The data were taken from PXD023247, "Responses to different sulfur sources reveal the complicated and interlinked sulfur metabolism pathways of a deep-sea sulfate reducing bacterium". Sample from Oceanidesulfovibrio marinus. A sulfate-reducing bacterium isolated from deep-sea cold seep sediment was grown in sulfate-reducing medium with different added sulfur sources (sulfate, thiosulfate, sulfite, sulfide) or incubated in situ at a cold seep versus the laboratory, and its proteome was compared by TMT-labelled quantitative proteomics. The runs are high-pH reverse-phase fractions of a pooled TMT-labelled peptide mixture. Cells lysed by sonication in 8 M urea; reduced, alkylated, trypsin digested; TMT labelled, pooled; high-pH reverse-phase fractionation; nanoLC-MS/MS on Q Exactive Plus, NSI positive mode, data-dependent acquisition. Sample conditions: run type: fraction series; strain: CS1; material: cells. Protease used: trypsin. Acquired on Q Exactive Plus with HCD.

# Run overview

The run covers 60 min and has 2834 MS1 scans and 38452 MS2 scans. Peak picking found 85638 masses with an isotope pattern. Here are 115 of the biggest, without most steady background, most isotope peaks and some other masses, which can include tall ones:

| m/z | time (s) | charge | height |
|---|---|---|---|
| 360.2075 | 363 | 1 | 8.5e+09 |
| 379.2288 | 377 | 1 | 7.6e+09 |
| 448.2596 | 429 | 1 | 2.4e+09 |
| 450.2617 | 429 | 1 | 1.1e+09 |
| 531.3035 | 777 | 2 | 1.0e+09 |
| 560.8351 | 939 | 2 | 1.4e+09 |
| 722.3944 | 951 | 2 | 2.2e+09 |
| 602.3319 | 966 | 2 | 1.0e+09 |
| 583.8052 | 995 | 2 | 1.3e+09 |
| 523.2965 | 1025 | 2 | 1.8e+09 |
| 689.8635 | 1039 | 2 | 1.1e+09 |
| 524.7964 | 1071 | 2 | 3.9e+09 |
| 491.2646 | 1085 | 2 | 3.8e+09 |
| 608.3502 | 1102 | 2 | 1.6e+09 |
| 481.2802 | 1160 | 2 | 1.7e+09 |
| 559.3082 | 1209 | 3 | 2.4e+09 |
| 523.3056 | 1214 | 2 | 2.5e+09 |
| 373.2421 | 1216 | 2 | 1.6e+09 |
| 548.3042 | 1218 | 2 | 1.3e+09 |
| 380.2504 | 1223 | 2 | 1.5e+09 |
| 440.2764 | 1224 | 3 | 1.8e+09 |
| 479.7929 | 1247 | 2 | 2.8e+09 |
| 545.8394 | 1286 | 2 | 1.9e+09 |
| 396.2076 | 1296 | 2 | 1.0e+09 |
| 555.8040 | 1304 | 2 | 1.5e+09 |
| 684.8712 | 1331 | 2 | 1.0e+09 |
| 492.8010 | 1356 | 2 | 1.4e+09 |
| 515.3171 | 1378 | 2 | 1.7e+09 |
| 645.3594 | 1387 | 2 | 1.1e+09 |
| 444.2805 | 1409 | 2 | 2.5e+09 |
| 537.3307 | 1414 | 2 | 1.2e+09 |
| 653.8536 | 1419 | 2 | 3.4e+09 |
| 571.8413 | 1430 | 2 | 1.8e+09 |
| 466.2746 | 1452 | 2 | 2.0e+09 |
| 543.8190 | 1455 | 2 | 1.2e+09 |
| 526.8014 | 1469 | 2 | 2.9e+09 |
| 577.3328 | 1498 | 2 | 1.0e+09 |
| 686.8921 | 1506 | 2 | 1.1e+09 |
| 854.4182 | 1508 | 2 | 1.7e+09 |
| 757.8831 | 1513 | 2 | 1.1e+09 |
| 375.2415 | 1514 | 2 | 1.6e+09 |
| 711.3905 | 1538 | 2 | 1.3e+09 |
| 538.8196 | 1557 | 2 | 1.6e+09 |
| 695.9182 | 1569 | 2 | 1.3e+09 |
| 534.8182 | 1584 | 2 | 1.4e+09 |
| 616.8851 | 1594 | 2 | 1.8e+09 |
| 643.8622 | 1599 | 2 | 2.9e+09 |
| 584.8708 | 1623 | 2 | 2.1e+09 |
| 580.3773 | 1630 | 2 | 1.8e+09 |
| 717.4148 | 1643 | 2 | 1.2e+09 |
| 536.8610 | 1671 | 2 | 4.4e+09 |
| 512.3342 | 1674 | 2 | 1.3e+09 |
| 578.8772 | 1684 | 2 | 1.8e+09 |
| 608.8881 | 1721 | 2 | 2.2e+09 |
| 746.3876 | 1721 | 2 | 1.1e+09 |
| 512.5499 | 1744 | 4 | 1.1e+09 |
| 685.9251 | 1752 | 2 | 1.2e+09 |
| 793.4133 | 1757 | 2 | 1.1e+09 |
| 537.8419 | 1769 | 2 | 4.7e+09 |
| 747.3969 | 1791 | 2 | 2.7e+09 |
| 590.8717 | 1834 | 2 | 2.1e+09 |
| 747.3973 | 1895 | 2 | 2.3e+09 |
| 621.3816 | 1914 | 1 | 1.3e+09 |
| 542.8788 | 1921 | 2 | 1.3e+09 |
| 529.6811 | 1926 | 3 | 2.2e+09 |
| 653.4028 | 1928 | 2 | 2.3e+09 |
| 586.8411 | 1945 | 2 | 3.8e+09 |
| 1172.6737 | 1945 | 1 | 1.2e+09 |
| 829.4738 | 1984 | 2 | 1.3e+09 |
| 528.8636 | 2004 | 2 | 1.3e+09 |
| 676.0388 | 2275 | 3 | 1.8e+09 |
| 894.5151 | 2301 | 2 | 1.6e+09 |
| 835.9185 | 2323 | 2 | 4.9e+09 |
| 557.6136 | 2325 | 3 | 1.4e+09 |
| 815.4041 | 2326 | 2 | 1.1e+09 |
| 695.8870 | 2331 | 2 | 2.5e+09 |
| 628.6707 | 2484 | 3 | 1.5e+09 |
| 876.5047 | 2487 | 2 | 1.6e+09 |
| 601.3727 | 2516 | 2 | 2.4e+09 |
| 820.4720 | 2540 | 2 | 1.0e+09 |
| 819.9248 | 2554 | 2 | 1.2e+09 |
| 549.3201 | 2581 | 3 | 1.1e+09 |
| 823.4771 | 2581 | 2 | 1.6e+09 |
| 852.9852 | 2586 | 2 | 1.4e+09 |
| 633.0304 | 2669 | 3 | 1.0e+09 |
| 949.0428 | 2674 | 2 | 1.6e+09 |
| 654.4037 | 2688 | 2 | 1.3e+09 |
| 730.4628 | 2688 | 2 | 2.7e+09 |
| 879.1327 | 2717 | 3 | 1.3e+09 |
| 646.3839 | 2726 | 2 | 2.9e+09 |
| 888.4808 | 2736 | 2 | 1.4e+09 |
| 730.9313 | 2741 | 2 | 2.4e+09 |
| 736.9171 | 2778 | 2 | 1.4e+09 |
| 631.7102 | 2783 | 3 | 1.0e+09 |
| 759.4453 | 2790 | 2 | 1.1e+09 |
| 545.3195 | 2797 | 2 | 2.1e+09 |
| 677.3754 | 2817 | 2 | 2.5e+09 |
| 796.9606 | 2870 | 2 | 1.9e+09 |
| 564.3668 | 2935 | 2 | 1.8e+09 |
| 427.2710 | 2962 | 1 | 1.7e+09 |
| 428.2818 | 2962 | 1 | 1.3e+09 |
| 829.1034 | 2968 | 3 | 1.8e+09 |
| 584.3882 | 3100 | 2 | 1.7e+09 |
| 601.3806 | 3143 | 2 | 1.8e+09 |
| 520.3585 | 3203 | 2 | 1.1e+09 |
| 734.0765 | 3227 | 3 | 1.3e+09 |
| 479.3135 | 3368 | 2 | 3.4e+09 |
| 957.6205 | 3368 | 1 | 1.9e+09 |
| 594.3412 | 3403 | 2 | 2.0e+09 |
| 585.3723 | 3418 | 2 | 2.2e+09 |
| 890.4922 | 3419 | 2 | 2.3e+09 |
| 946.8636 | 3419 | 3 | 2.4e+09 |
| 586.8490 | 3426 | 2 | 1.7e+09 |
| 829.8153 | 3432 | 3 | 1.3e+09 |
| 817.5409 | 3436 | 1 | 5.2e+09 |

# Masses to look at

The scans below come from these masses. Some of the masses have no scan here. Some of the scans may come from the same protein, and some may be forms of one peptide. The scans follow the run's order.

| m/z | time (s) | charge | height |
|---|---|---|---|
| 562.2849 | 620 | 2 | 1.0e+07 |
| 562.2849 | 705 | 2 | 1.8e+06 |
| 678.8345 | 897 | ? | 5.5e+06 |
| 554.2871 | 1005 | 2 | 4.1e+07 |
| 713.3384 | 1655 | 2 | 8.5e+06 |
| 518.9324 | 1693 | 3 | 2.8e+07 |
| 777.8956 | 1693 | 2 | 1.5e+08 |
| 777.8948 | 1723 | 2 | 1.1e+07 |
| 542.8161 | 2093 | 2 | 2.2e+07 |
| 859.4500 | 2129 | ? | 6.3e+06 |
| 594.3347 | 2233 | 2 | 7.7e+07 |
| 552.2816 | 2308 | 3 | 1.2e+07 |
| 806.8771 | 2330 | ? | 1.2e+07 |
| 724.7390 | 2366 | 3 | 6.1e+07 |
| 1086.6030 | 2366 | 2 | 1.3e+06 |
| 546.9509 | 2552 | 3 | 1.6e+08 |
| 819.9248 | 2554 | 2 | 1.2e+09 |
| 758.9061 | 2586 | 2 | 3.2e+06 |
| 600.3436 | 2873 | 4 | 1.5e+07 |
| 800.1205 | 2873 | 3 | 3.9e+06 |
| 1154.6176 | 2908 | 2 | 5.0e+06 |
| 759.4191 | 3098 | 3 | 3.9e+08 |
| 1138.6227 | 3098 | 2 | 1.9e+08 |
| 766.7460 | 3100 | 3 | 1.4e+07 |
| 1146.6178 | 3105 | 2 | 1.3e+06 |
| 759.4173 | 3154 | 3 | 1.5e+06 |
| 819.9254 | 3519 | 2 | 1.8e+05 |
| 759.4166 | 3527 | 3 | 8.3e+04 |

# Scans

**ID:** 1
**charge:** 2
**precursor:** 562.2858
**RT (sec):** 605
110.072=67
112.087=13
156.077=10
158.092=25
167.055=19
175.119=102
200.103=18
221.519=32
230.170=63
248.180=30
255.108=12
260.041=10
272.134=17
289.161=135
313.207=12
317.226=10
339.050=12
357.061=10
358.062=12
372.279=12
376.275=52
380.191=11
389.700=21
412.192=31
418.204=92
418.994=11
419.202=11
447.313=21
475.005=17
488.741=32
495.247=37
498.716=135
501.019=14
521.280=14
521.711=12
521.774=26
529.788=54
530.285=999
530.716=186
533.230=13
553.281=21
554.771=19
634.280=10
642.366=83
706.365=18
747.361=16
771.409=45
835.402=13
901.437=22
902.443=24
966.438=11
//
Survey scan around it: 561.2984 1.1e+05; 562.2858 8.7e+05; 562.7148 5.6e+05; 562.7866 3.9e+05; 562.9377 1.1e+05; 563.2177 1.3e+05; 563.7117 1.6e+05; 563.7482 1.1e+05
Peaks accounted for: 112.087 is R-NH3 immonium, 158.092 is y1-NH3, 175.119 is y1, 230.170 is tag ion, 272.134 is y2-NH3, 289.161 is y2, 418.204 is y3, 530.285 is parent-CH4SO^2, 533.230 is y4, 553.281 is parent-H2O^2, 634.280 is y5, 642.366 is b4-CH4SO, 706.365 is b4, 747.361 is y6, 771.409 is b5-CH4SO, 835.402 is b5
Peptide matches:
1. [TMT6plex]-M[Oxidation]LTDENR	0.99
Source protein: Tryptophan--tRNA ligase (trpS, A0A6P1ZBC1)

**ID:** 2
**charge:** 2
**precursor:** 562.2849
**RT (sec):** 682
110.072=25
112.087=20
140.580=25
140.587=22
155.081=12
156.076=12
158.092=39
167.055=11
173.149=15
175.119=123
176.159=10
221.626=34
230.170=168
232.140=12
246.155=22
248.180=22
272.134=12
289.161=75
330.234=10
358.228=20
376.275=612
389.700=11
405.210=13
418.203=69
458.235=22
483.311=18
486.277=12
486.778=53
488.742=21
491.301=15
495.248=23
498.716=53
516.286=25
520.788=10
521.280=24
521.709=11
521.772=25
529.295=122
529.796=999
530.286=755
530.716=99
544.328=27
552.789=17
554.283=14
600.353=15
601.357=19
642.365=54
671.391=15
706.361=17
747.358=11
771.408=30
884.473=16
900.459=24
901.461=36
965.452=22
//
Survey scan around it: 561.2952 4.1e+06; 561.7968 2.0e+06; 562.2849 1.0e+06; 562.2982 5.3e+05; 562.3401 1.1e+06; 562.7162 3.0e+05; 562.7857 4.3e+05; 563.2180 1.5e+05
Same precursor as scan 1. Recurring here: that scan's b4, y1, y2, y3 and y6.
Peaks accounted for: 112.087 is R-NH3 immonium, 158.092 is y1-NH3, 175.119 is y1, 230.170 is tag ion, 272.134 is y2-NH3, 289.161 is y2, 418.203 is y3, 530.286 is parent-CH4SO^2, 642.365 is b4-CH4SO, 706.361 is b4, 747.358 is y6, 771.408 is b5-CH4SO
Peptide matches:
1. [TMT6plex]-M[Oxidation]LTDENR	0.90
Source protein: Tryptophan--tRNA ligase (trpS, A0A6P1ZBC1)

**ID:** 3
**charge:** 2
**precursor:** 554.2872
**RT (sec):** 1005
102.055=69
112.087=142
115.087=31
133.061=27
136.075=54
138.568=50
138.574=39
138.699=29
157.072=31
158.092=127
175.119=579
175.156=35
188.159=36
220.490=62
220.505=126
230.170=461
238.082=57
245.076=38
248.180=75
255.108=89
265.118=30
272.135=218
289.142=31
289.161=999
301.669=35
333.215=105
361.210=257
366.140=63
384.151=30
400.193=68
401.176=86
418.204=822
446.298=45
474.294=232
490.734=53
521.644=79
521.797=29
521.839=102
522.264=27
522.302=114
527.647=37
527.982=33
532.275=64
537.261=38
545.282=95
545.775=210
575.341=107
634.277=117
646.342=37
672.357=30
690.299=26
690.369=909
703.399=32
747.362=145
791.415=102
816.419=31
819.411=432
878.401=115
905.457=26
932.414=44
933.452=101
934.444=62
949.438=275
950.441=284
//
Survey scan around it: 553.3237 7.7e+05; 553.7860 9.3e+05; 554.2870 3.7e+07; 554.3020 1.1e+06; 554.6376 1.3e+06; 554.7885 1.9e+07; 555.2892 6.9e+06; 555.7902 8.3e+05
Against scan 2, this peptide measures about 16.00 Da lighter. The peaks in common include scan 2's y1, y2, y3 and y6. Moved by the same mass: that scan's b4 to 690.369.
Peaks accounted for: 102.055 is E immonium, 112.087 is R-NH3 immonium, 158.092 is y1-NH3, 175.119 is y1, 230.170 is tag ion, 245.076 is int. DE, 272.135 is y2-NH3, 289.161 is y2, 333.215 is a1, 361.210 is b1, 400.193 is y3-H2O, 401.176 is y3-NH3, 418.204 is y3, 446.298 is a2, 474.294 is b2, 545.282 is parent-H2O^2, 545.775 is parent-NH3^2, 575.341 is b3, 634.277 is y5, 672.357 is b4-H2O, 690.369 is b4, 747.362 is y6, 791.415 is a5, 819.411 is b5, 905.457 is a6, 933.452 is b6
Peptide matches:
1. [TMT6plex]-MLTDENR	0.99
Source protein: Tryptophan--tRNA ligase (trpS, A0A6P1ZBC1)

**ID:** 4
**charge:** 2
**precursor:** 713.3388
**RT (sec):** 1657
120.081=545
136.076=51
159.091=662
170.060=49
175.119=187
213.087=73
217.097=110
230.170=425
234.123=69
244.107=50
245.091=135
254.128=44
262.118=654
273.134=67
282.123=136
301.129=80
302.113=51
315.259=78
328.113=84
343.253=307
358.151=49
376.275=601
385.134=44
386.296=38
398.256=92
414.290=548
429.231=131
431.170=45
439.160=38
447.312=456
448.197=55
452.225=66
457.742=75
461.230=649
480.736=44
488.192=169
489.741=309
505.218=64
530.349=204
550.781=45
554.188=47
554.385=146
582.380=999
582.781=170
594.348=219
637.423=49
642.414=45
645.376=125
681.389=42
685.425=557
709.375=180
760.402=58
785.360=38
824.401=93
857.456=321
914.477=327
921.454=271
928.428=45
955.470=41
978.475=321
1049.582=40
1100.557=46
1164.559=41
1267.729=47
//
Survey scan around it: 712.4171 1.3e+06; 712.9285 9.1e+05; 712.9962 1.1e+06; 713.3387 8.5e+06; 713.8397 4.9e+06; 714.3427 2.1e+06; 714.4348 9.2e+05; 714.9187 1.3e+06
Peaks accounted for: 120.081 is F immonium, 159.091 is W immonium, 213.087 is int. PD, 230.170 is tag ion, 234.123 is a2, 244.107 is b2-H2O, 245.091 is b2-NH3, 262.118 is b2, 273.134 is int. NW-CO, 301.129 is int. NW, 328.113 is int. PDD, 358.151 is int. NWG, 376.275 is y1, 385.134 is int. GPDD, 429.231 is y6-CH4SO^2, 431.170 is b3-NH3, 447.312 is y2, 448.197 is b3, 452.225 is y6-H2O^2, 457.742 is y7-CH4SO^2, 461.230 is y6^2, 480.736 is y7-H2O^2, 488.192 is b4-NH3, 489.741 is y7^2, 505.218 is b4, 530.349 is y3-CH4SO, 550.781 is y8-CH4SO^2, 582.781 is y8^2, 594.348 is y3, 645.376 is y4-CH4SO, 709.375 is y4, 760.402 is y5-CH4SO, 824.401 is y5, 857.456 is y6-CH4SO, 914.477 is y7-CH4SO, 921.454 is y6, 978.475 is y7, 1100.557 is y8-CH4SO, 1164.559 is y8
Peptide matches:
1. FNWGPDDM[Oxidation]AK[TMT6plex]	0.99
Source protein: Glycine betaine ABC transporter substrate-binding protein (DQK91_03140, A0A6P1ZJF1)

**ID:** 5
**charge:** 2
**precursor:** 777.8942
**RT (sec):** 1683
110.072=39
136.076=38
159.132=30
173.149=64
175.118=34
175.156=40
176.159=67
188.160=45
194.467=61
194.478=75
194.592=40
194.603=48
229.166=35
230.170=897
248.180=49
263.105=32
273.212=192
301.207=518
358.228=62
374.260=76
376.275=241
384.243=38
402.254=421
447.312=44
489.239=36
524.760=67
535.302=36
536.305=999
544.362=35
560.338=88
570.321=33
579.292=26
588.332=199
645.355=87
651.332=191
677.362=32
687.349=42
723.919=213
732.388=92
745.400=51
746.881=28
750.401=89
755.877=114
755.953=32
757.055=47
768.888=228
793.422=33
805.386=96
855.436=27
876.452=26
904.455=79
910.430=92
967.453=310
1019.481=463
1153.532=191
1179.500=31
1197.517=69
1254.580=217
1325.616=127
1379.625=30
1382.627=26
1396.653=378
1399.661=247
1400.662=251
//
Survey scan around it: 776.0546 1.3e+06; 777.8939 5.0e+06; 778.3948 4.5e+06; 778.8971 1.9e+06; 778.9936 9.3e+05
Peaks accounted for: 230.170 is tag ion, 273.212 is a1, 301.207 is b1, 374.260 is a2, 376.275 is y1, 384.243 is b2-H2O, 402.254 is b2, 536.305 is y2, 560.338 is a3, 570.321 is b3-H2O, 588.332 is b3, 645.355 is b4, 651.332 is y3, 732.388 is y4-H2O, 750.401 is y4, 768.888 is parent-H2O^2, 805.386 is b5, 904.455 is b6, 910.430 is y5, 967.453 is y6, 1019.481 is b7, 1153.532 is y7, 1179.500 is b8, 1254.580 is y8
Peptide matches:
1. [TMT6plex]-ATWGC[Carbamidomethyl]VDC[Carbamidomethyl]K[TMT6plex]	0.99
Source protein: Tryptophan--tRNA ligase (trpS, A0A6P1ZBC1)

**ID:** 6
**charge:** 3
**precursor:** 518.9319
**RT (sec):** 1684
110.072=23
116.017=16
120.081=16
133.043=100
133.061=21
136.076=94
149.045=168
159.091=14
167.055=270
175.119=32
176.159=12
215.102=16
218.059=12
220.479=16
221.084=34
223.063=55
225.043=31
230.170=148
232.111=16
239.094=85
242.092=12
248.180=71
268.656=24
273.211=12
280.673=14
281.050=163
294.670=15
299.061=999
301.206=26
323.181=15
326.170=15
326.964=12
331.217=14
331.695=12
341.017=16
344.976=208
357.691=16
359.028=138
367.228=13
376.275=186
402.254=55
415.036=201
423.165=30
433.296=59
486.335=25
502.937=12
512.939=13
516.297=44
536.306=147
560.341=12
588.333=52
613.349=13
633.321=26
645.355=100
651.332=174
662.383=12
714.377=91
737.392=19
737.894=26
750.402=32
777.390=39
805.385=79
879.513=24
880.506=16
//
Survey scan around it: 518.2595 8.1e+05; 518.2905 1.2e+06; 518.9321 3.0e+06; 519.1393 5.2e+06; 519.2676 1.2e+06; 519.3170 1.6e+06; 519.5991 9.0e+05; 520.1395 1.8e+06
The same neutral mass as scan 5, at another charge and at about the same time. The peaks in common include scan 5's b2, b3, b4, b5, y1, y2, y3 and y4.
Peaks accounted for: 133.043 is C(cam) immonium, 159.091 is W immonium, 230.170 is tag ion, 268.656 is y2^2, 273.211 is a1, 301.206 is b1, 326.170 is y3^2, 376.275 is y1, 402.254 is b2, 536.306 is y2, 560.341 is a3, 588.333 is b3, 633.321 is y3-H2O, 645.355 is b4, 651.332 is y3, 750.402 is y4, 777.390 is a5, 805.385 is b5
Peptide matches:
1. [TMT6plex]-ATWGC[Carbamidomethyl]VDC[Carbamidomethyl]K[TMT6plex]	0.99
Source protein: Tryptophan--tRNA ligase (trpS, A0A6P1ZBC1)

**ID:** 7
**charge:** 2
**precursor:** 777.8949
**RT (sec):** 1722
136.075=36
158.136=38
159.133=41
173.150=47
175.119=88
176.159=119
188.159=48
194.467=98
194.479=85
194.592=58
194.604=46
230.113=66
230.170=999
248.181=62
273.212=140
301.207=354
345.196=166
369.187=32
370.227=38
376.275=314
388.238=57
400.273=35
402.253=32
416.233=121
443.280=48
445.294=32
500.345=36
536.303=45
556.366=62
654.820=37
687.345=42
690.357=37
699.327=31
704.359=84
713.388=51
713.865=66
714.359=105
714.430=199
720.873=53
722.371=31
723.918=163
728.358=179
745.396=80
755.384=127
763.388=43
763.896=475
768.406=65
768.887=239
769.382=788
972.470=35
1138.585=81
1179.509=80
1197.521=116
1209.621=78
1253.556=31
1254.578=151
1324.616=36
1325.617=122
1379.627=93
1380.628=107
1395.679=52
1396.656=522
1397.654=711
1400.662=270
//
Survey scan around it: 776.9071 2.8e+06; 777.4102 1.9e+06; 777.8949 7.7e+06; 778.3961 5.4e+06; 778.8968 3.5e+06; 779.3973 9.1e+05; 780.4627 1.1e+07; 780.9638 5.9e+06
The same neutral mass as scan 6, in a different charge state. Shared peaks include scan 6's b1, b2, y1 and y2.
Peaks accounted for: 230.170 is tag ion, 273.212 is a1, 301.207 is b1, 376.275 is y1, 402.253 is b2, 536.303 is y2, 768.887 is parent-H2O^2, 769.382 is parent-NH3^2, 1179.509 is b8, 1254.578 is y8
Peptide matches:
1. [TMT6plex]-ATWGC[Carbamidomethyl]VDC[Carbamidomethyl]K[TMT6plex]	0.90
Source protein: Tryptophan--tRNA ligase (trpS, A0A6P1ZBC1)

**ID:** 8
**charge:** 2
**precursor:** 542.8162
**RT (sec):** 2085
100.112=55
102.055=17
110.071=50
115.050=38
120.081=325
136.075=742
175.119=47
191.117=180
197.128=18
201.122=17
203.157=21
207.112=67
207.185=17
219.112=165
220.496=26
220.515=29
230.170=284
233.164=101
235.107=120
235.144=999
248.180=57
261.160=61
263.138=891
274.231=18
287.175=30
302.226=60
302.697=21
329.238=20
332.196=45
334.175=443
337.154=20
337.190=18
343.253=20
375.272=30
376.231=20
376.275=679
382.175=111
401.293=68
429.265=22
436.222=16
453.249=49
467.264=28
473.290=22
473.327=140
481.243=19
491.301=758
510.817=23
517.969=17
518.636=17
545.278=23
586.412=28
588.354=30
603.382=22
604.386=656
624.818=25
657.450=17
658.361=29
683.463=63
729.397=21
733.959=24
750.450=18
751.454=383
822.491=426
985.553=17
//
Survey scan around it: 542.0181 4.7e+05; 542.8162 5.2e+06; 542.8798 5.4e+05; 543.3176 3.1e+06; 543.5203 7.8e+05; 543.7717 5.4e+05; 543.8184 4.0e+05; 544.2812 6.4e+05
Peaks accounted for: 120.081 is F immonium, 136.075 is Y immonium, 191.117 is int. AF-CO, 207.112 is int. YA-CO, 219.112 is int. AF, 230.170 is tag ion, 233.164 is int. FL-CO, 235.107 is int. YA, 235.144 is a2, 261.160 is int. FL, 263.138 is b2, 332.196 is int. AFL, 334.175 is b3, 376.231 is y4^2, 376.275 is y1, 382.175 is int. YAF, 453.249 is a4, 473.290 is y2-H2O, 481.243 is b4, 491.301 is y2, 604.386 is y3, 751.454 is y4, 822.491 is y5, 985.553 is y6
Peptide matches:
1. VYAFLDK[TMT6plex]	0.99
Source protein: Glycine betaine ABC transporter substrate-binding protein (DQK91_03140, A0A6P1ZJF1)

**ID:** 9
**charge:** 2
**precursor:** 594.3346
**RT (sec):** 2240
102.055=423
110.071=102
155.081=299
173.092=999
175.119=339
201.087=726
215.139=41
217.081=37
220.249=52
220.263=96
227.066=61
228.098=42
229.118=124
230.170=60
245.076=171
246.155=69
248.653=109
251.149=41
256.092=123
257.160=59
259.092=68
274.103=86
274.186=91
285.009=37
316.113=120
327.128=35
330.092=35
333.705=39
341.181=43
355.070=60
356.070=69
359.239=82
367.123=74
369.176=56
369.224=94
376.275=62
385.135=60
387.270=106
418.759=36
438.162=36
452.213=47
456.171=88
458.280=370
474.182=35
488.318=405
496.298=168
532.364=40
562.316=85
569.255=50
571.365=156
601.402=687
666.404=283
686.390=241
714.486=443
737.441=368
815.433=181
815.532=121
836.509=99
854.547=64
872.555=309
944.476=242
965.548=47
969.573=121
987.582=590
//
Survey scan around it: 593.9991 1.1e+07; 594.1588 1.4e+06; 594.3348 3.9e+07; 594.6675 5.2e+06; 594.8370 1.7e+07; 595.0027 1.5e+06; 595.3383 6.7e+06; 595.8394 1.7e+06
Peaks accounted for: 102.055 is E immonium, 173.092 is a2, 175.119 is y1, 201.087 is b2, 215.139 is int. TI, 217.081 is int. ED-CO, 227.066 is int. ED-H2O, 245.076 is int. ED, 256.092 is int. DGT-H2O, 257.160 is y2-NH3, 274.103 is int. DGT, 274.186 is y2, 316.113 is b3, 387.270 is y3, 456.171 is b5-H2O, 474.182 is b5, 488.318 is y4, 569.255 is b6-H2O, 601.402 is y5, 714.486 is y6, 815.532 is y7, 854.547 is y8-H2O, 872.555 is y8, 969.573 is y9-H2O, 987.582 is y9
Peptide matches:
1. AEDGTILTLVR	0.99
Source protein: Glycine betaine ABC transporter substrate-binding protein (DQK91_03140, A0A6P1ZJF1)

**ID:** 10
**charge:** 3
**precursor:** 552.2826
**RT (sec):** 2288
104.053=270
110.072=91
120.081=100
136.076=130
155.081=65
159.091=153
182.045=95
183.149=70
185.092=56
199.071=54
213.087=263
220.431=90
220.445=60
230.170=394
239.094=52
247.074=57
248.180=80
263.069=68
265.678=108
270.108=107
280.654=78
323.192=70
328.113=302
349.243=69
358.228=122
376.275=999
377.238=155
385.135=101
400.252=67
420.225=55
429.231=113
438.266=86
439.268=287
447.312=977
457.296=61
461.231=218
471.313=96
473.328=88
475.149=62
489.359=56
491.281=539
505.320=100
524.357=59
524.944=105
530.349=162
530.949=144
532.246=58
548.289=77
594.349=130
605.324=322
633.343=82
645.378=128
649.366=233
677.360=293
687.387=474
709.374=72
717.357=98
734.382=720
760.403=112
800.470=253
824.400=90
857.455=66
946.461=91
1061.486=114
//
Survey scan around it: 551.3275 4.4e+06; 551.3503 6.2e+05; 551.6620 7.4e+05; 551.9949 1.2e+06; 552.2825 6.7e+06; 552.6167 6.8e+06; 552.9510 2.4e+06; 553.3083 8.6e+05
Against scan 4, this peptide measures about 229.16 Da heavier. The peaks in common include scan 4's y1, y2, y3, y4, y5 and y6^2. Shifted by that mass: scan 4's b2 to 491.281, b3 to 677.360, b4 to 734.382.
Peaks accounted for: 104.053 is M immonium, 120.081 is F immonium, 155.081 is int. GP, 159.091 is W immonium, 185.092 is int. PD-CO, 213.087 is int. PD, 230.170 is tag ion, 263.069 is int. DM[Oxidation], 270.108 is int. GPD, 328.113 is int. PDD, 349.243 is a1, 376.275 is y1, 377.238 is b1, 385.135 is int. GPDD, 429.231 is y6-CH4SO^2, 447.312 is y2, 461.231 is y6^2, 475.149 is int. PDDM[Oxidation], 491.281 is b2, 530.349 is y3-CH4SO, 530.949 is parent-CH4SO^3, 594.349 is y3, 645.378 is y4-CH4SO, 649.366 is a3, 677.360 is b3, 709.374 is y4, 717.357 is b4-NH3, 734.382 is b4, 760.403 is y5-CH4SO, 824.400 is y5, 857.455 is y6-CH4SO, 946.461 is b6, 1061.486 is b7
Peptide matches:
1. [TMT6plex]-FNWGPDDM[Oxidation]AK[TMT6plex]	0.99
Source protein: Glycine betaine ABC transporter substrate-binding protein (DQK91_03140, A0A6P1ZJF1)

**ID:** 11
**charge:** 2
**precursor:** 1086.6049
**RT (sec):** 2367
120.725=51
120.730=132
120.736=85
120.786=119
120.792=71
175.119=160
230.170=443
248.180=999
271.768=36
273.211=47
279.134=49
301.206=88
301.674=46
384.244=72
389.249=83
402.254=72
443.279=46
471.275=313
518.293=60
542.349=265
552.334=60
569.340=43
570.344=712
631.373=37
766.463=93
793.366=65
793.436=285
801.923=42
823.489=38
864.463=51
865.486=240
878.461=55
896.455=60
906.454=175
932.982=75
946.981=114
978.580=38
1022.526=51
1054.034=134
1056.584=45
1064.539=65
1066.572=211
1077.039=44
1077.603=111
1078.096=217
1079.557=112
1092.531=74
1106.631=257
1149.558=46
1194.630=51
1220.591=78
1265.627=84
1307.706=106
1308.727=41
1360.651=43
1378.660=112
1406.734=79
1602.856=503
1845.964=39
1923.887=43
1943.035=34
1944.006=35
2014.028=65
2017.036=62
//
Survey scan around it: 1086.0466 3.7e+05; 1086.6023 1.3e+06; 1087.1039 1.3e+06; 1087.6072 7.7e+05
Peaks accounted for: 175.119 is y1, 230.170 is tag ion, 384.244 is b2, 389.249 is y3, 443.279 is a3, 471.275 is b3, 518.293 is y4, 542.349 is a4, 552.334 is b4-H2O, 570.344 is b4, 631.373 is y5, 766.463 is b6, 823.489 is b7, 865.486 is y7, 978.580 is y8, 1066.572 is b9, 1077.603 is parent-H2O^2, 1078.096 is parent-NH3^2, 1106.631 is y9, 1194.630 is b10, 1307.706 is b11, 1406.734 is y12, 1602.856 is y14, 1845.964 is y17
Peptide matches:
1. [TMT6plex]-PGSVPVGQDQLPHLELTR	0.99
Source protein: Tryptophan--tRNA ligase (trpS, A0A6P1ZBC1)

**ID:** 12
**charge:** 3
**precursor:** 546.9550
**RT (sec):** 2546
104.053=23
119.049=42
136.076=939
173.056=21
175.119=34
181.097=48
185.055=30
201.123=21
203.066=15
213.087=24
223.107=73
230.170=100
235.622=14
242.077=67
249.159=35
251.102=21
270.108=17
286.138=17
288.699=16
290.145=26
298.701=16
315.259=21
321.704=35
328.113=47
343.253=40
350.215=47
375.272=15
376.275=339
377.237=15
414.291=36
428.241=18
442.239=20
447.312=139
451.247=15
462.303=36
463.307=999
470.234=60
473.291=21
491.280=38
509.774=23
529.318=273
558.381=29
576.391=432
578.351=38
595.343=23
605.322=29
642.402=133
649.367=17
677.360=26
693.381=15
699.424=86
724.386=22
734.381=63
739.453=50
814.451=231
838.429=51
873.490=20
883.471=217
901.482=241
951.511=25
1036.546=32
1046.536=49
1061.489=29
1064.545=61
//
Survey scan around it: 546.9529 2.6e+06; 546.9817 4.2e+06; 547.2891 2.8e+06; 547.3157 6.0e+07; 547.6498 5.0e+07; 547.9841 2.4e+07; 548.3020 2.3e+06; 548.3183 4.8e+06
Relative to scan 10, the neutral mass is about 15.98 Da lighter. Recurring here: scan 10's b1, b2, b3, b4, b7, y1 and y2. Moved by the same mass: scan 10's y4 to 693.381.
Peaks accounted for: 104.053 is M immonium, 230.170 is tag ion, 376.275 is y1, 377.237 is b1, 447.312 is y2, 491.280 is b2, 578.351 is y3, 649.367 is a3, 677.360 is b3, 693.381 is y4, 734.381 is b4, 1061.489 is b7
Peptide matches:
1. [TMT6plex]-FNWGPDDMAK[TMT6plex]	0.90
Source protein: Glycine betaine ABC transporter substrate-binding protein (DQK91_03140, A0A6P1ZJF1)

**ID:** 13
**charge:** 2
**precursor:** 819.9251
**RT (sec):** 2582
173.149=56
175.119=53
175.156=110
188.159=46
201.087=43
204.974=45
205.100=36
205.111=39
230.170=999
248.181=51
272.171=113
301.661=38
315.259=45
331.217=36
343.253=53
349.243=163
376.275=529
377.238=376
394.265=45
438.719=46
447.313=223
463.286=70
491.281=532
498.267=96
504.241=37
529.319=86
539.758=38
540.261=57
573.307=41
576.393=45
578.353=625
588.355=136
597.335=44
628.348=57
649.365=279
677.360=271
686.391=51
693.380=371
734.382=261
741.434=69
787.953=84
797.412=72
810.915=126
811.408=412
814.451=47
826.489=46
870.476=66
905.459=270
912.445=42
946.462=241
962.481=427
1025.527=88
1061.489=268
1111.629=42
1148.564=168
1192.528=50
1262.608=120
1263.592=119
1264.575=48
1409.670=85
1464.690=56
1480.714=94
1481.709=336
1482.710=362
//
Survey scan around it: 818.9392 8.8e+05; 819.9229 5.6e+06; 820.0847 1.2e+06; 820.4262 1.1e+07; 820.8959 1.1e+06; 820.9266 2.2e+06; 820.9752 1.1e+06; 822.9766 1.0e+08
Same neutral mass as scan 12, in a different charge state. The peaks in common include scan 12's b2, b3, b4, b7, y1, y2, y3 and y4.
Peaks accounted for: 230.170 is tag ion, 349.243 is a1, 376.275 is y1, 377.238 is b1, 447.313 is y2, 463.286 is a2, 491.281 is b2, 578.353 is y3, 649.365 is a3, 677.360 is b3, 693.380 is y4, 734.382 is b4, 810.915 is parent-H2O^2, 811.408 is parent-NH3^2, 905.459 is y6, 946.462 is b6, 962.481 is y7, 1061.489 is b7, 1148.564 is y8, 1192.528 is b8, 1262.608 is y9
Peptide matches:
1. [TMT6plex]-FNWGPDDMAK[TMT6plex]	0.99
Source protein: Glycine betaine ABC transporter substrate-binding protein (DQK91_03140, A0A6P1ZJF1)

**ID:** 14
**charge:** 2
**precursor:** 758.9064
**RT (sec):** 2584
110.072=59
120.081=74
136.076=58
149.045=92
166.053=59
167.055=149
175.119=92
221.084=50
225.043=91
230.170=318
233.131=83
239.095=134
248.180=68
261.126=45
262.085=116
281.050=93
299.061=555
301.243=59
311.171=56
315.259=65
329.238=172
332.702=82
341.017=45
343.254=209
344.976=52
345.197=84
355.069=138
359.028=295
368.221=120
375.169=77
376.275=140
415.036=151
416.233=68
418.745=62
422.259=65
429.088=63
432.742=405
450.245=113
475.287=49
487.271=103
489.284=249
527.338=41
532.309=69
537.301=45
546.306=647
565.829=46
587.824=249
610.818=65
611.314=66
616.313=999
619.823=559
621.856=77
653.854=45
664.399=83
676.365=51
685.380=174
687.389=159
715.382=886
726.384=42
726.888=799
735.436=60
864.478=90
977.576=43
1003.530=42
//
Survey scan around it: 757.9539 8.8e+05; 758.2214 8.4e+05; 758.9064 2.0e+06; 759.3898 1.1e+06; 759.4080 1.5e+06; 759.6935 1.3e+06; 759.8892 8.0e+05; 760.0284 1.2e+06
Peaks accounted for: 110.072 is H immonium, 120.081 is F immonium, 230.170 is tag ion, 301.243 is a1, 329.238 is b1, 368.221 is b5^2, 375.169 is int. LNM[Oxidation], 432.742 is b6^2, 489.284 is b7^2, 527.338 is b3, 537.301 is b8-H2O^2, 546.306 is b8^2, 610.818 is b9-H2O^2, 611.314 is b9-NH3^2, 619.823 is b9^2, 664.399 is b4, 676.365 is b10^2, 735.436 is b5, 864.478 is b6
Peptide matches:
1. [TMT6plex]-VPTHAELNM[Oxidation]IF	0.99
Source protein: Tryptophan--tRNA ligase (trpS, A0A6P1ZBC1)

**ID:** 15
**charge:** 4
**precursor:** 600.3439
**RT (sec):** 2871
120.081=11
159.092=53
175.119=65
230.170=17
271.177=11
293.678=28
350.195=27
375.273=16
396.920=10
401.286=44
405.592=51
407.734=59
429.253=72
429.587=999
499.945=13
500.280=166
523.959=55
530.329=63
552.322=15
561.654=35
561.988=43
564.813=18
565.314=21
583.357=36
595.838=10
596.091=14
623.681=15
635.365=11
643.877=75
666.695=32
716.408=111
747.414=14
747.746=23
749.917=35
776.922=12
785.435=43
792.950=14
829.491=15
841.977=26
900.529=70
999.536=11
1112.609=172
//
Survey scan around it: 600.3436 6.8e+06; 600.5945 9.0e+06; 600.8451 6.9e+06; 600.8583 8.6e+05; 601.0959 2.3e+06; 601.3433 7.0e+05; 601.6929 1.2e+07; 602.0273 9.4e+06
Peaks accounted for: 159.092 is W immonium, 175.119 is y1, 230.170 is tag ion, 271.177 is y2-NH3, 293.678 is b3^2, 350.195 is y5-NH3^2, 401.286 is y3, 407.734 is b5^2, 429.587 is b7^3, 500.280 is b9^3, 523.959 is b10^3, 530.329 is y4, 561.654 is b11^3, 561.988 is b11^3 13C, 595.838 is parent-H2O^4, 596.091 is parent-NH3^4, 623.681 is b12^3, 635.365 is b7-NH3^2, 643.877 is b7^2, 666.695 is b13^3, 716.408 is y5, 749.917 is b9^2, 776.922 is b10-NH3^2, 785.435 is b10^2, 792.950 is y11^2, 829.491 is y6, 841.977 is b11^2, 900.529 is y7, 999.536 is b13^2, 1112.609 is y9
Peptide matches:
1. [TMT6plex]-RAELDK[TMT6plex]DPDAIWEILR	0.99
Source protein: Tryptophan--tRNA ligase (trpS, A0A6P1ZBC1)

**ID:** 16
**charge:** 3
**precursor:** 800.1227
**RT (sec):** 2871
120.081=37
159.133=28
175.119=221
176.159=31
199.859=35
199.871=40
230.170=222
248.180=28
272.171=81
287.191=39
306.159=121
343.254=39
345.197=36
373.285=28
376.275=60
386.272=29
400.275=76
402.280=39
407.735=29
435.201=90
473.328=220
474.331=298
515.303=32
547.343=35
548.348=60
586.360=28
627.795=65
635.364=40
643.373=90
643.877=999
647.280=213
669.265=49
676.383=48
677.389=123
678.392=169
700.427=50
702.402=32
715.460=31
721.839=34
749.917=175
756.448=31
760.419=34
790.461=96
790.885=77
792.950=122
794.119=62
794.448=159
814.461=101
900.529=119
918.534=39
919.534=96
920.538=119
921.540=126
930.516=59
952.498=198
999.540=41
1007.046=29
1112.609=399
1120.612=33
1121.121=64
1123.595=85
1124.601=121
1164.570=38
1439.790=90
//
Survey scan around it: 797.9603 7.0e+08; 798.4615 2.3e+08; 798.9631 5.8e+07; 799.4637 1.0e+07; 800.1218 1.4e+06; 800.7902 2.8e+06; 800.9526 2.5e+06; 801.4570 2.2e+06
The same neutral mass as scan 15, at another charge and at about the same time. The peaks in common include scan 15's b5^2, b7^2, b9^2, b13^2, y1, y7, y9 and y11^2.
Peaks accounted for: 175.119 is y1, 230.170 is tag ion, 386.272 is b1, 407.735 is b5^2, 635.364 is b7-NH3^2, 643.877 is b7^2, 749.917 is b9^2, 792.950 is y11^2, 794.119 is parent-H2O^3, 794.448 is parent-NH3^3, 814.461 is b5, 900.529 is y7, 999.540 is b13^2, 1007.046 is y15^2, 1112.609 is y9
Peptide matches:
1. [TMT6plex]-RAELDK[TMT6plex]DPDAIWEILR	0.90
Source protein: Tryptophan--tRNA ligase (trpS, A0A6P1ZBC1)

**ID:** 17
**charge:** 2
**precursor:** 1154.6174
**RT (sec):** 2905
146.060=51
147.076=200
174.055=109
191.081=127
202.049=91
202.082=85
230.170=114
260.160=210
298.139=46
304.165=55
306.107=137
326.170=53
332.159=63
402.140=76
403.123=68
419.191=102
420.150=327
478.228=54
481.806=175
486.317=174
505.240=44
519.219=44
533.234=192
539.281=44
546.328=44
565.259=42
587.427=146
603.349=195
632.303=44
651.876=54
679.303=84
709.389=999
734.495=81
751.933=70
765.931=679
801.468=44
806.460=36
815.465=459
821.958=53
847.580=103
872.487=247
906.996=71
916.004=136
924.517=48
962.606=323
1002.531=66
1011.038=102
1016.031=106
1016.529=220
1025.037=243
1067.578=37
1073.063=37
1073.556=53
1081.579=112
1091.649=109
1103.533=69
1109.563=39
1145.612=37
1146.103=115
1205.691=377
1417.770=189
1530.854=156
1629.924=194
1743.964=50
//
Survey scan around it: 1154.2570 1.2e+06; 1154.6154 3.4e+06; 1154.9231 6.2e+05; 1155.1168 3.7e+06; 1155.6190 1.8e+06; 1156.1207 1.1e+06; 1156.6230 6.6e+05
Peaks accounted for: 147.076 is y1, 202.082 is int. NS, 230.170 is tag ion, 260.160 is y2, 304.165 is int. W[Dioxidation]L-CO, 306.107 is int. SW[Dioxidation], 326.170 is int. PDL, 332.159 is int. W[Dioxidation]L, 402.140 is int. NSW[Dioxidation]-H2O, 419.191 is int. SW[Dioxidation]L, 420.150 is int. NSW[Dioxidation], 478.228 is y3, 519.219 is int. VNSW[Dioxidation], 533.234 is int. NSW[Dioxidation]L, 539.281 is int. PDLVN, 565.259 is y4, 587.427 is b1, 651.876 is b7^2, 679.303 is y5, 709.389 is b8^2, 734.495 is b2, 765.931 is b9^2, 806.460 is b10-H2O^2, 815.465 is b10^2, 847.580 is b3, 872.487 is b11^2, 906.996 is b12-H2O^2, 916.004 is b12^2, 962.606 is b4, 1016.031 is b13-H2O^2, 1016.529 is b13-NH3^2, 1025.037 is b13^2, 1073.063 is b14-NH3^2, 1073.556 is b14-NH3^2 13C, 1081.579 is b14^2, 1091.649 is b5, 1103.533 is y9, 1145.612 is parent-H2O^2, 1146.103 is parent-NH3^2, 1205.691 is b6, 1417.770 is b8, 1530.854 is b9, 1629.924 is b10, 1743.964 is b11
Peptide matches:
1. [TMT6plex]-K[TMT6plex]FIDENPDLVNSW[Dioxidation]LQ	0.90
Source protein: Glycine betaine ABC transporter substrate-binding protein (DQK91_03140, A0A6P1ZJF1)

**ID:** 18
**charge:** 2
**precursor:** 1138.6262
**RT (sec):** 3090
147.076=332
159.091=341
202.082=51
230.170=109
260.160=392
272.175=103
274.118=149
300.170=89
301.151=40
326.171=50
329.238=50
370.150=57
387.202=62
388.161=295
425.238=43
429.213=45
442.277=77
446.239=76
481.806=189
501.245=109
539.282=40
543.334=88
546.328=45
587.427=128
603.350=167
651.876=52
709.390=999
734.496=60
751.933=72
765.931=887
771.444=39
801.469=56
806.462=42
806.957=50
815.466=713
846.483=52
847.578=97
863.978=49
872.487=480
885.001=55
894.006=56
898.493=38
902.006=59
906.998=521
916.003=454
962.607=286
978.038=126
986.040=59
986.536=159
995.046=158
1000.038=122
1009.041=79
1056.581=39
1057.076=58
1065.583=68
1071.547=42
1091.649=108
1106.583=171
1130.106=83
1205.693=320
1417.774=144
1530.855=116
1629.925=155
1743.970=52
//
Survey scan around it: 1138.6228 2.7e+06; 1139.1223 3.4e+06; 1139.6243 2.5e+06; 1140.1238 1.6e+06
Against scan 17, this peptide measures about 31.98 Da lighter. The peaks in common include that scan's b9^2, b10, b10^2, b11, b11^2, b12^2, y1 and y2. Moved by the same mass, divided by the ion's charge: that scan's b13^2 to 1009.041, b14^2 to 1065.583, y3 to 446.239, y9 to 1071.547.
Peaks accounted for: 147.076 is y1, 159.091 is W immonium, 202.082 is int. NS, 230.170 is tag ion, 260.160 is y2, 272.175 is int. WL-CO, 274.118 is int. SW, 300.170 is int. WL, 301.151 is int. VNS, 326.171 is int. PDL, 370.150 is int. NSW-H2O, 387.202 is int. SWL, 388.161 is int. NSW, 425.238 is int. PDLV, 429.213 is y3-NH3, 446.239 is y3, 501.245 is int. NSWL, 539.282 is int. PDLVN, 587.427 is b1, 651.876 is b7^2, 709.390 is b8^2, 734.496 is b2, 765.931 is b9^2, 806.462 is b10-H2O^2, 806.957 is b10-NH3^2, 815.466 is b10^2, 847.578 is b3, 863.978 is b11-NH3^2, 872.487 is b11^2, 906.998 is b12-H2O^2, 916.003 is b12^2, 962.607 is b4, 1000.038 is b13-H2O^2, 1009.041 is b13^2, 1056.581 is b14-H2O^2, 1057.076 is b14-NH3^2, 1065.583 is b14^2, 1071.547 is y9, 1091.649 is b5, 1130.106 is parent-NH3^2, 1205.693 is b6, 1417.774 is b8, 1530.855 is b9, 1629.925 is b10, 1743.970 is b11
Peptide matches:
1. [TMT6plex]-K[TMT6plex]FIDENPDLVNSWLQ	0.99
Source protein: Glycine betaine ABC transporter substrate-binding protein (DQK91_03140, A0A6P1ZJF1)
Likely interfering peptide: [TMT6plex]-VVDVEGPM[Oxidation]GWDYAAVPLGR (2+, m/z 1138.59): 442.277 is y4, 543.334 is b3, 771.444 is b5, 846.483 is y8

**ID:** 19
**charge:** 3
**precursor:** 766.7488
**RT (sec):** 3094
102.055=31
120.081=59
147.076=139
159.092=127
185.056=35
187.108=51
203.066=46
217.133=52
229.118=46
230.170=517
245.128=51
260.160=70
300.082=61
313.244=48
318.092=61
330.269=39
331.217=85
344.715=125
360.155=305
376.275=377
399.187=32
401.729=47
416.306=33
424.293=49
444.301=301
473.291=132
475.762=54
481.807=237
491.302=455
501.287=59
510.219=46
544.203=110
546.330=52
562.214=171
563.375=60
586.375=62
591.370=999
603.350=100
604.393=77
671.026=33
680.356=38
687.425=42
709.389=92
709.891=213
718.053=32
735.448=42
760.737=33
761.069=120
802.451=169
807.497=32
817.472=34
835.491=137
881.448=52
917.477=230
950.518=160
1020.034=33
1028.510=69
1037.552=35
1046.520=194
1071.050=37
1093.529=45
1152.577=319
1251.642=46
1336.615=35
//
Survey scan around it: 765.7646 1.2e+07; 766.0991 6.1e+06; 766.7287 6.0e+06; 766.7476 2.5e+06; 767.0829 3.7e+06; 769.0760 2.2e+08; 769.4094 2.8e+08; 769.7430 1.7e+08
Peaks accounted for: none made
Peptide matches: no reliable match

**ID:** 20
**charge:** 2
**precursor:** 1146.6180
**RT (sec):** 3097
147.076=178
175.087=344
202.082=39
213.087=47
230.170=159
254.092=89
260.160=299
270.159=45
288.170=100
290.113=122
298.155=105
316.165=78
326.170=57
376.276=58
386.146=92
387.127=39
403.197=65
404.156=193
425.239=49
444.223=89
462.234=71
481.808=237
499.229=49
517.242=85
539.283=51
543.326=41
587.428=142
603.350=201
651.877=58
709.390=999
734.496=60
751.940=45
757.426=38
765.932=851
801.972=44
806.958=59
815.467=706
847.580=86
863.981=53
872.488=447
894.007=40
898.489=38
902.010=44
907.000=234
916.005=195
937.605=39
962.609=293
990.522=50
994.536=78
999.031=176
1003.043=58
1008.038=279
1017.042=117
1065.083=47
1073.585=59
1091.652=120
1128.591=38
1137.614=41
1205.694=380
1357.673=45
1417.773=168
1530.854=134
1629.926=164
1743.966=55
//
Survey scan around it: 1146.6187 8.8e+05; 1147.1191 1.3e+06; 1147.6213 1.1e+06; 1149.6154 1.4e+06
Compared with scan 18, the neutral mass is about 15.98 Da heavier. Shared peaks include scan 18's b9^2, b10, b10^2, b11, b11^2, b12^2, y1 and y2. Moved by the same mass, divided by the ion's charge: scan 18's b13^2 to 1017.042, b14^2 to 1073.585, y3 to 462.234.
Peaks accounted for: 147.076 is y1, 202.082 is int. NS, 213.087 is int. PD, 230.170 is tag ion, 260.160 is y2, 288.170 is int. W[Oxidation]L-CO, 290.113 is int. SW[Oxidation], 316.165 is int. W[Oxidation]L, 326.170 is int. PDL, 386.146 is int. NSW[Oxidation]-H2O, 403.197 is int. SW[Oxidation]L, 404.156 is int. NSW[Oxidation], 425.239 is int. PDLV, 444.223 is y3-H2O, 462.234 is y3, 517.242 is int. NSW[Oxidation]L, 539.283 is int. PDLVN, 587.428 is b1, 651.877 is b7^2, 709.390 is b8^2, 734.496 is b2, 757.426 is b9-NH3^2, 765.932 is b9^2, 806.958 is b10-NH3^2, 815.467 is b10^2, 847.580 is b3, 863.981 is b11-NH3^2, 872.488 is b11^2, 907.000 is b12-H2O^2, 916.005 is b12^2, 962.609 is b4, 1008.038 is b13-H2O^2, 1017.042 is b13^2, 1073.585 is b14^2, 1091.652 is b5, 1137.614 is parent-H2O^2, 1205.694 is b6, 1417.773 is b8, 1530.854 is b9, 1629.926 is b10, 1743.966 is b11
Peptide matches:
1. [TMT6plex]-K[TMT6plex]FIDENPDLVNSW[Oxidation]LQ	0.90
Source protein: Glycine betaine ABC transporter substrate-binding protein (DQK91_03140, A0A6P1ZJF1)

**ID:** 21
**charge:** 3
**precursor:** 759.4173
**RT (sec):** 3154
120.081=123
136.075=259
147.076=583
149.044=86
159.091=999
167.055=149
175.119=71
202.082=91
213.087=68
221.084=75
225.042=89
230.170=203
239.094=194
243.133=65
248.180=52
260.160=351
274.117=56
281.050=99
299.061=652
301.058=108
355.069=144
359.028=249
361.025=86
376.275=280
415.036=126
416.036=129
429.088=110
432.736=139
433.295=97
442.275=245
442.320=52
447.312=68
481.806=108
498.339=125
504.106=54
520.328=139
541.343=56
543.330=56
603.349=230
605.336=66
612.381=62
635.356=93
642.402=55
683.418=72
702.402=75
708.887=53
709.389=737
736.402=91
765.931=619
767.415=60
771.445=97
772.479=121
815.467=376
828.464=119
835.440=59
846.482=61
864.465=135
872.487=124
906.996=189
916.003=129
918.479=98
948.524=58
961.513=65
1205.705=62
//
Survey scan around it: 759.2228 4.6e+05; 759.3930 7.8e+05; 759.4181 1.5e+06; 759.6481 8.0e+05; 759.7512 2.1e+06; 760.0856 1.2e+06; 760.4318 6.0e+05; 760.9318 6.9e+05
Same neutral mass as scan 18, at another charge. Shared peaks include scan 18's b8^2, b9^2, b10^2, b11^2, b12^2, y1 and y2.
Peaks accounted for: 120.081 is F immonium, 147.076 is y1, 159.091 is W immonium, 202.082 is int. NS, 213.087 is int. PD, 230.170 is tag ion, 243.133 is y2-NH3, 260.160 is y2, 274.117 is int. SW, 481.806 is b4^2, 603.349 is b6^2, 709.389 is b8^2, 765.931 is b9^2, 815.467 is b10^2, 872.487 is b11^2, 906.996 is b12-H2O^2, 916.003 is b12^2
Peptide matches:
1. [TMT6plex]-K[TMT6plex]FIDENPDLVNSWLQ	0.99
Source protein: Glycine betaine ABC transporter substrate-binding protein (DQK91_03140, A0A6P1ZJF1)

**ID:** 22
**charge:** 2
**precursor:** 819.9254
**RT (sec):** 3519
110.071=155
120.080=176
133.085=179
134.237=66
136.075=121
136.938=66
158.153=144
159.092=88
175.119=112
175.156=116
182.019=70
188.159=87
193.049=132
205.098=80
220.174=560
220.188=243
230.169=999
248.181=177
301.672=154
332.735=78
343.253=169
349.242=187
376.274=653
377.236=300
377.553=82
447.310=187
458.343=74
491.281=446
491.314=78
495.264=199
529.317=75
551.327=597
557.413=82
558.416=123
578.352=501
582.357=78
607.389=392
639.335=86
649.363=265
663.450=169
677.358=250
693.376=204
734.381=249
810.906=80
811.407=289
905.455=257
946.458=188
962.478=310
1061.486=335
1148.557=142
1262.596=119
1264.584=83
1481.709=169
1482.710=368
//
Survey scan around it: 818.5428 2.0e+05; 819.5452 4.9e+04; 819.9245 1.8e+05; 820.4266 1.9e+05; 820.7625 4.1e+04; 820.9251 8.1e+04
Same precursor as scan 13, but 16 min later. Shared peaks include scan 13's y1, y2, y3, y4, y6, y7, y8 and y9.
Peaks accounted for: 120.080 is F immonium, 159.092 is W immonium, 230.169 is tag ion, 349.242 is a1, 376.274 is y1, 377.236 is b1, 447.310 is y2, 491.281 is b2, 578.352 is y3, 649.363 is a3, 677.358 is b3, 693.376 is y4, 734.381 is b4, 810.906 is parent-H2O^2, 811.407 is parent-NH3^2, 905.455 is y6, 946.458 is b6, 962.478 is y7, 1061.486 is b7, 1148.557 is y8, 1262.596 is y9
Peptide matches:
1. [TMT6plex]-FNWGPDDMAK[TMT6plex]	0.99
Source protein: Glycine betaine ABC transporter substrate-binding protein (DQK91_03140, A0A6P1ZJF1)

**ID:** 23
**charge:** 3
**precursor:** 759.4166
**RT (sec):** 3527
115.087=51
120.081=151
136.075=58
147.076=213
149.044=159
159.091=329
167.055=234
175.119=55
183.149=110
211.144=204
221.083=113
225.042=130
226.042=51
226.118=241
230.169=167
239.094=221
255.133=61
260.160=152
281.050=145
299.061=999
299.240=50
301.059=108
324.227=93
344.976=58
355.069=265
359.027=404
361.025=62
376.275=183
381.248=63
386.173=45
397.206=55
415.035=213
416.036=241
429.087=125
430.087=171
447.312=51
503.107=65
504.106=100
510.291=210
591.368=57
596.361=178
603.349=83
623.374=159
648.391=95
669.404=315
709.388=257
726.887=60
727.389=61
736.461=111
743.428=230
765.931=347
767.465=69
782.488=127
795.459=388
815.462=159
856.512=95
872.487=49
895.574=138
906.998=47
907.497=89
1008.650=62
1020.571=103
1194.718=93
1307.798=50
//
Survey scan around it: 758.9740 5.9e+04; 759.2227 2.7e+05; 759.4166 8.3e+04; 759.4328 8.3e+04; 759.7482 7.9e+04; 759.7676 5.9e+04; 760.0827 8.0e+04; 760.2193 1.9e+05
Same precursor as scan 21, but 6 min later. Recurring here: that scan's b6^2, b8^2, b9^2, b10^2, b11^2, y1 and y2.
Peaks accounted for: 120.081 is F immonium, 147.076 is y1, 159.091 is W immonium, 230.169 is tag ion, 260.160 is y2, 603.349 is b6^2, 709.388 is b8^2, 765.931 is b9^2, 815.462 is b10^2, 872.487 is b11^2, 906.998 is b12-H2O^2, 907.497 is b12-H2O^2 13C
Peptide matches:
1. [TMT6plex]-K[TMT6plex]FIDENPDLVNSWLQ	0.99
Source protein: Glycine betaine ABC transporter substrate-binding protein (DQK91_03140, A0A6P1ZJF1)

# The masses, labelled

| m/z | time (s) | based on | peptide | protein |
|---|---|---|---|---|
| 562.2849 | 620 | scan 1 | [TMT6plex]-M[Oxidation]LTDENR | trpS |
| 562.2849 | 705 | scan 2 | [TMT6plex]-M[Oxidation]LTDENR | trpS |
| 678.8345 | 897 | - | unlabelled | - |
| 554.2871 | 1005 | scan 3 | [TMT6plex]-MLTDENR | trpS |
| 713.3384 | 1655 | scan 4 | FNWGPDDM[Oxidation]AK[TMT6plex] | Glycine betaine ABC transporter substrate-binding protein (A0A6P1ZJF1) |
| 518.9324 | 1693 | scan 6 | [TMT6plex]-ATWGC[Carbamidomethyl]VDC[Carbamidomethyl]K[TMT6plex] | trpS |
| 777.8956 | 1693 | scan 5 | [TMT6plex]-ATWGC[Carbamidomethyl]VDC[Carbamidomethyl]K[TMT6plex] | trpS |
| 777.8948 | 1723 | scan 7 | [TMT6plex]-ATWGC[Carbamidomethyl]VDC[Carbamidomethyl]K[TMT6plex] | trpS |
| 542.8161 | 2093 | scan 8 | VYAFLDK[TMT6plex] | Glycine betaine ABC transporter substrate-binding protein (A0A6P1ZJF1) |
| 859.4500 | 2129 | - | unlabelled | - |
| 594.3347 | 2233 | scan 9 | AEDGTILTLVR | Glycine betaine ABC transporter substrate-binding protein (A0A6P1ZJF1) |
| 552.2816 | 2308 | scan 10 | [TMT6plex]-FNWGPDDM[Oxidation]AK[TMT6plex] | Glycine betaine ABC transporter substrate-binding protein (A0A6P1ZJF1) |
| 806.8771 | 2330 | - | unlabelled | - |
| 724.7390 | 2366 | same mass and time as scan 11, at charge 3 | [TMT6plex]-PGSVPVGQDQLPHLELTR | trpS |
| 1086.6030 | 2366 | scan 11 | [TMT6plex]-PGSVPVGQDQLPHLELTR | trpS |
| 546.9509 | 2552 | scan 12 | [TMT6plex]-FNWGPDDMAK[TMT6plex] | Glycine betaine ABC transporter substrate-binding protein (A0A6P1ZJF1) |
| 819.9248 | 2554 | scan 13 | [TMT6plex]-FNWGPDDMAK[TMT6plex] | Glycine betaine ABC transporter substrate-binding protein (A0A6P1ZJF1) |
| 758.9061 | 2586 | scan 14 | [TMT6plex]-VPTHAELNM[Oxidation]IF | trpS |
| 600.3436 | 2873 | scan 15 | [TMT6plex]-RAELDK[TMT6plex]DPDAIWEILR | trpS |
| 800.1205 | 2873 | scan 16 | [TMT6plex]-RAELDK[TMT6plex]DPDAIWEILR | trpS |
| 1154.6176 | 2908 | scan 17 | [TMT6plex]-K[TMT6plex]FIDENPDLVNSW[Dioxidation]LQ | Glycine betaine ABC transporter substrate-binding protein (A0A6P1ZJF1) |
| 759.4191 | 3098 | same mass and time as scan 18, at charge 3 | [TMT6plex]-K[TMT6plex]FIDENPDLVNSWLQ | Glycine betaine ABC transporter substrate-binding protein (A0A6P1ZJF1) |
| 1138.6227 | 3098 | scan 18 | [TMT6plex]-K[TMT6plex]FIDENPDLVNSWLQ | Glycine betaine ABC transporter substrate-binding protein (A0A6P1ZJF1) |
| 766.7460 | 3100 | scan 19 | unlabelled | - |
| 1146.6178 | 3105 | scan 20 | [TMT6plex]-K[TMT6plex]FIDENPDLVNSW[Oxidation]LQ | Glycine betaine ABC transporter substrate-binding protein (A0A6P1ZJF1) |
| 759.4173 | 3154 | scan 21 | [TMT6plex]-K[TMT6plex]FIDENPDLVNSWLQ | Glycine betaine ABC transporter substrate-binding protein (A0A6P1ZJF1) |
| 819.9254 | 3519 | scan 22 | [TMT6plex]-FNWGPDDMAK[TMT6plex] | Glycine betaine ABC transporter substrate-binding protein (A0A6P1ZJF1) |
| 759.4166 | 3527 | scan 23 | [TMT6plex]-K[TMT6plex]FIDENPDLVNSWLQ | Glycine betaine ABC transporter substrate-binding protein (A0A6P1ZJF1) |

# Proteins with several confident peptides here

- Scans 1, 2, 3, 5, 6, 7, 11, 14, 15 and 16: 5 peptides of Tryptophan--tRNA ligase (trpS, A0A6P1ZBC1). These scans cover residues 88-98, 146-163, 222-228, 265-273 and 291-306 of its 330 residues.
- Scans 4, 8, 9, 10, 12, 13, 17, 18, 20, 21, 22 and 23: 4 peptides of Glycine betaine ABC transporter substrate-binding protein (DQK91_03140, A0A6P1ZJF1). These scans cover residues 216-226, 236-252 and 269-283 of its 283 residues.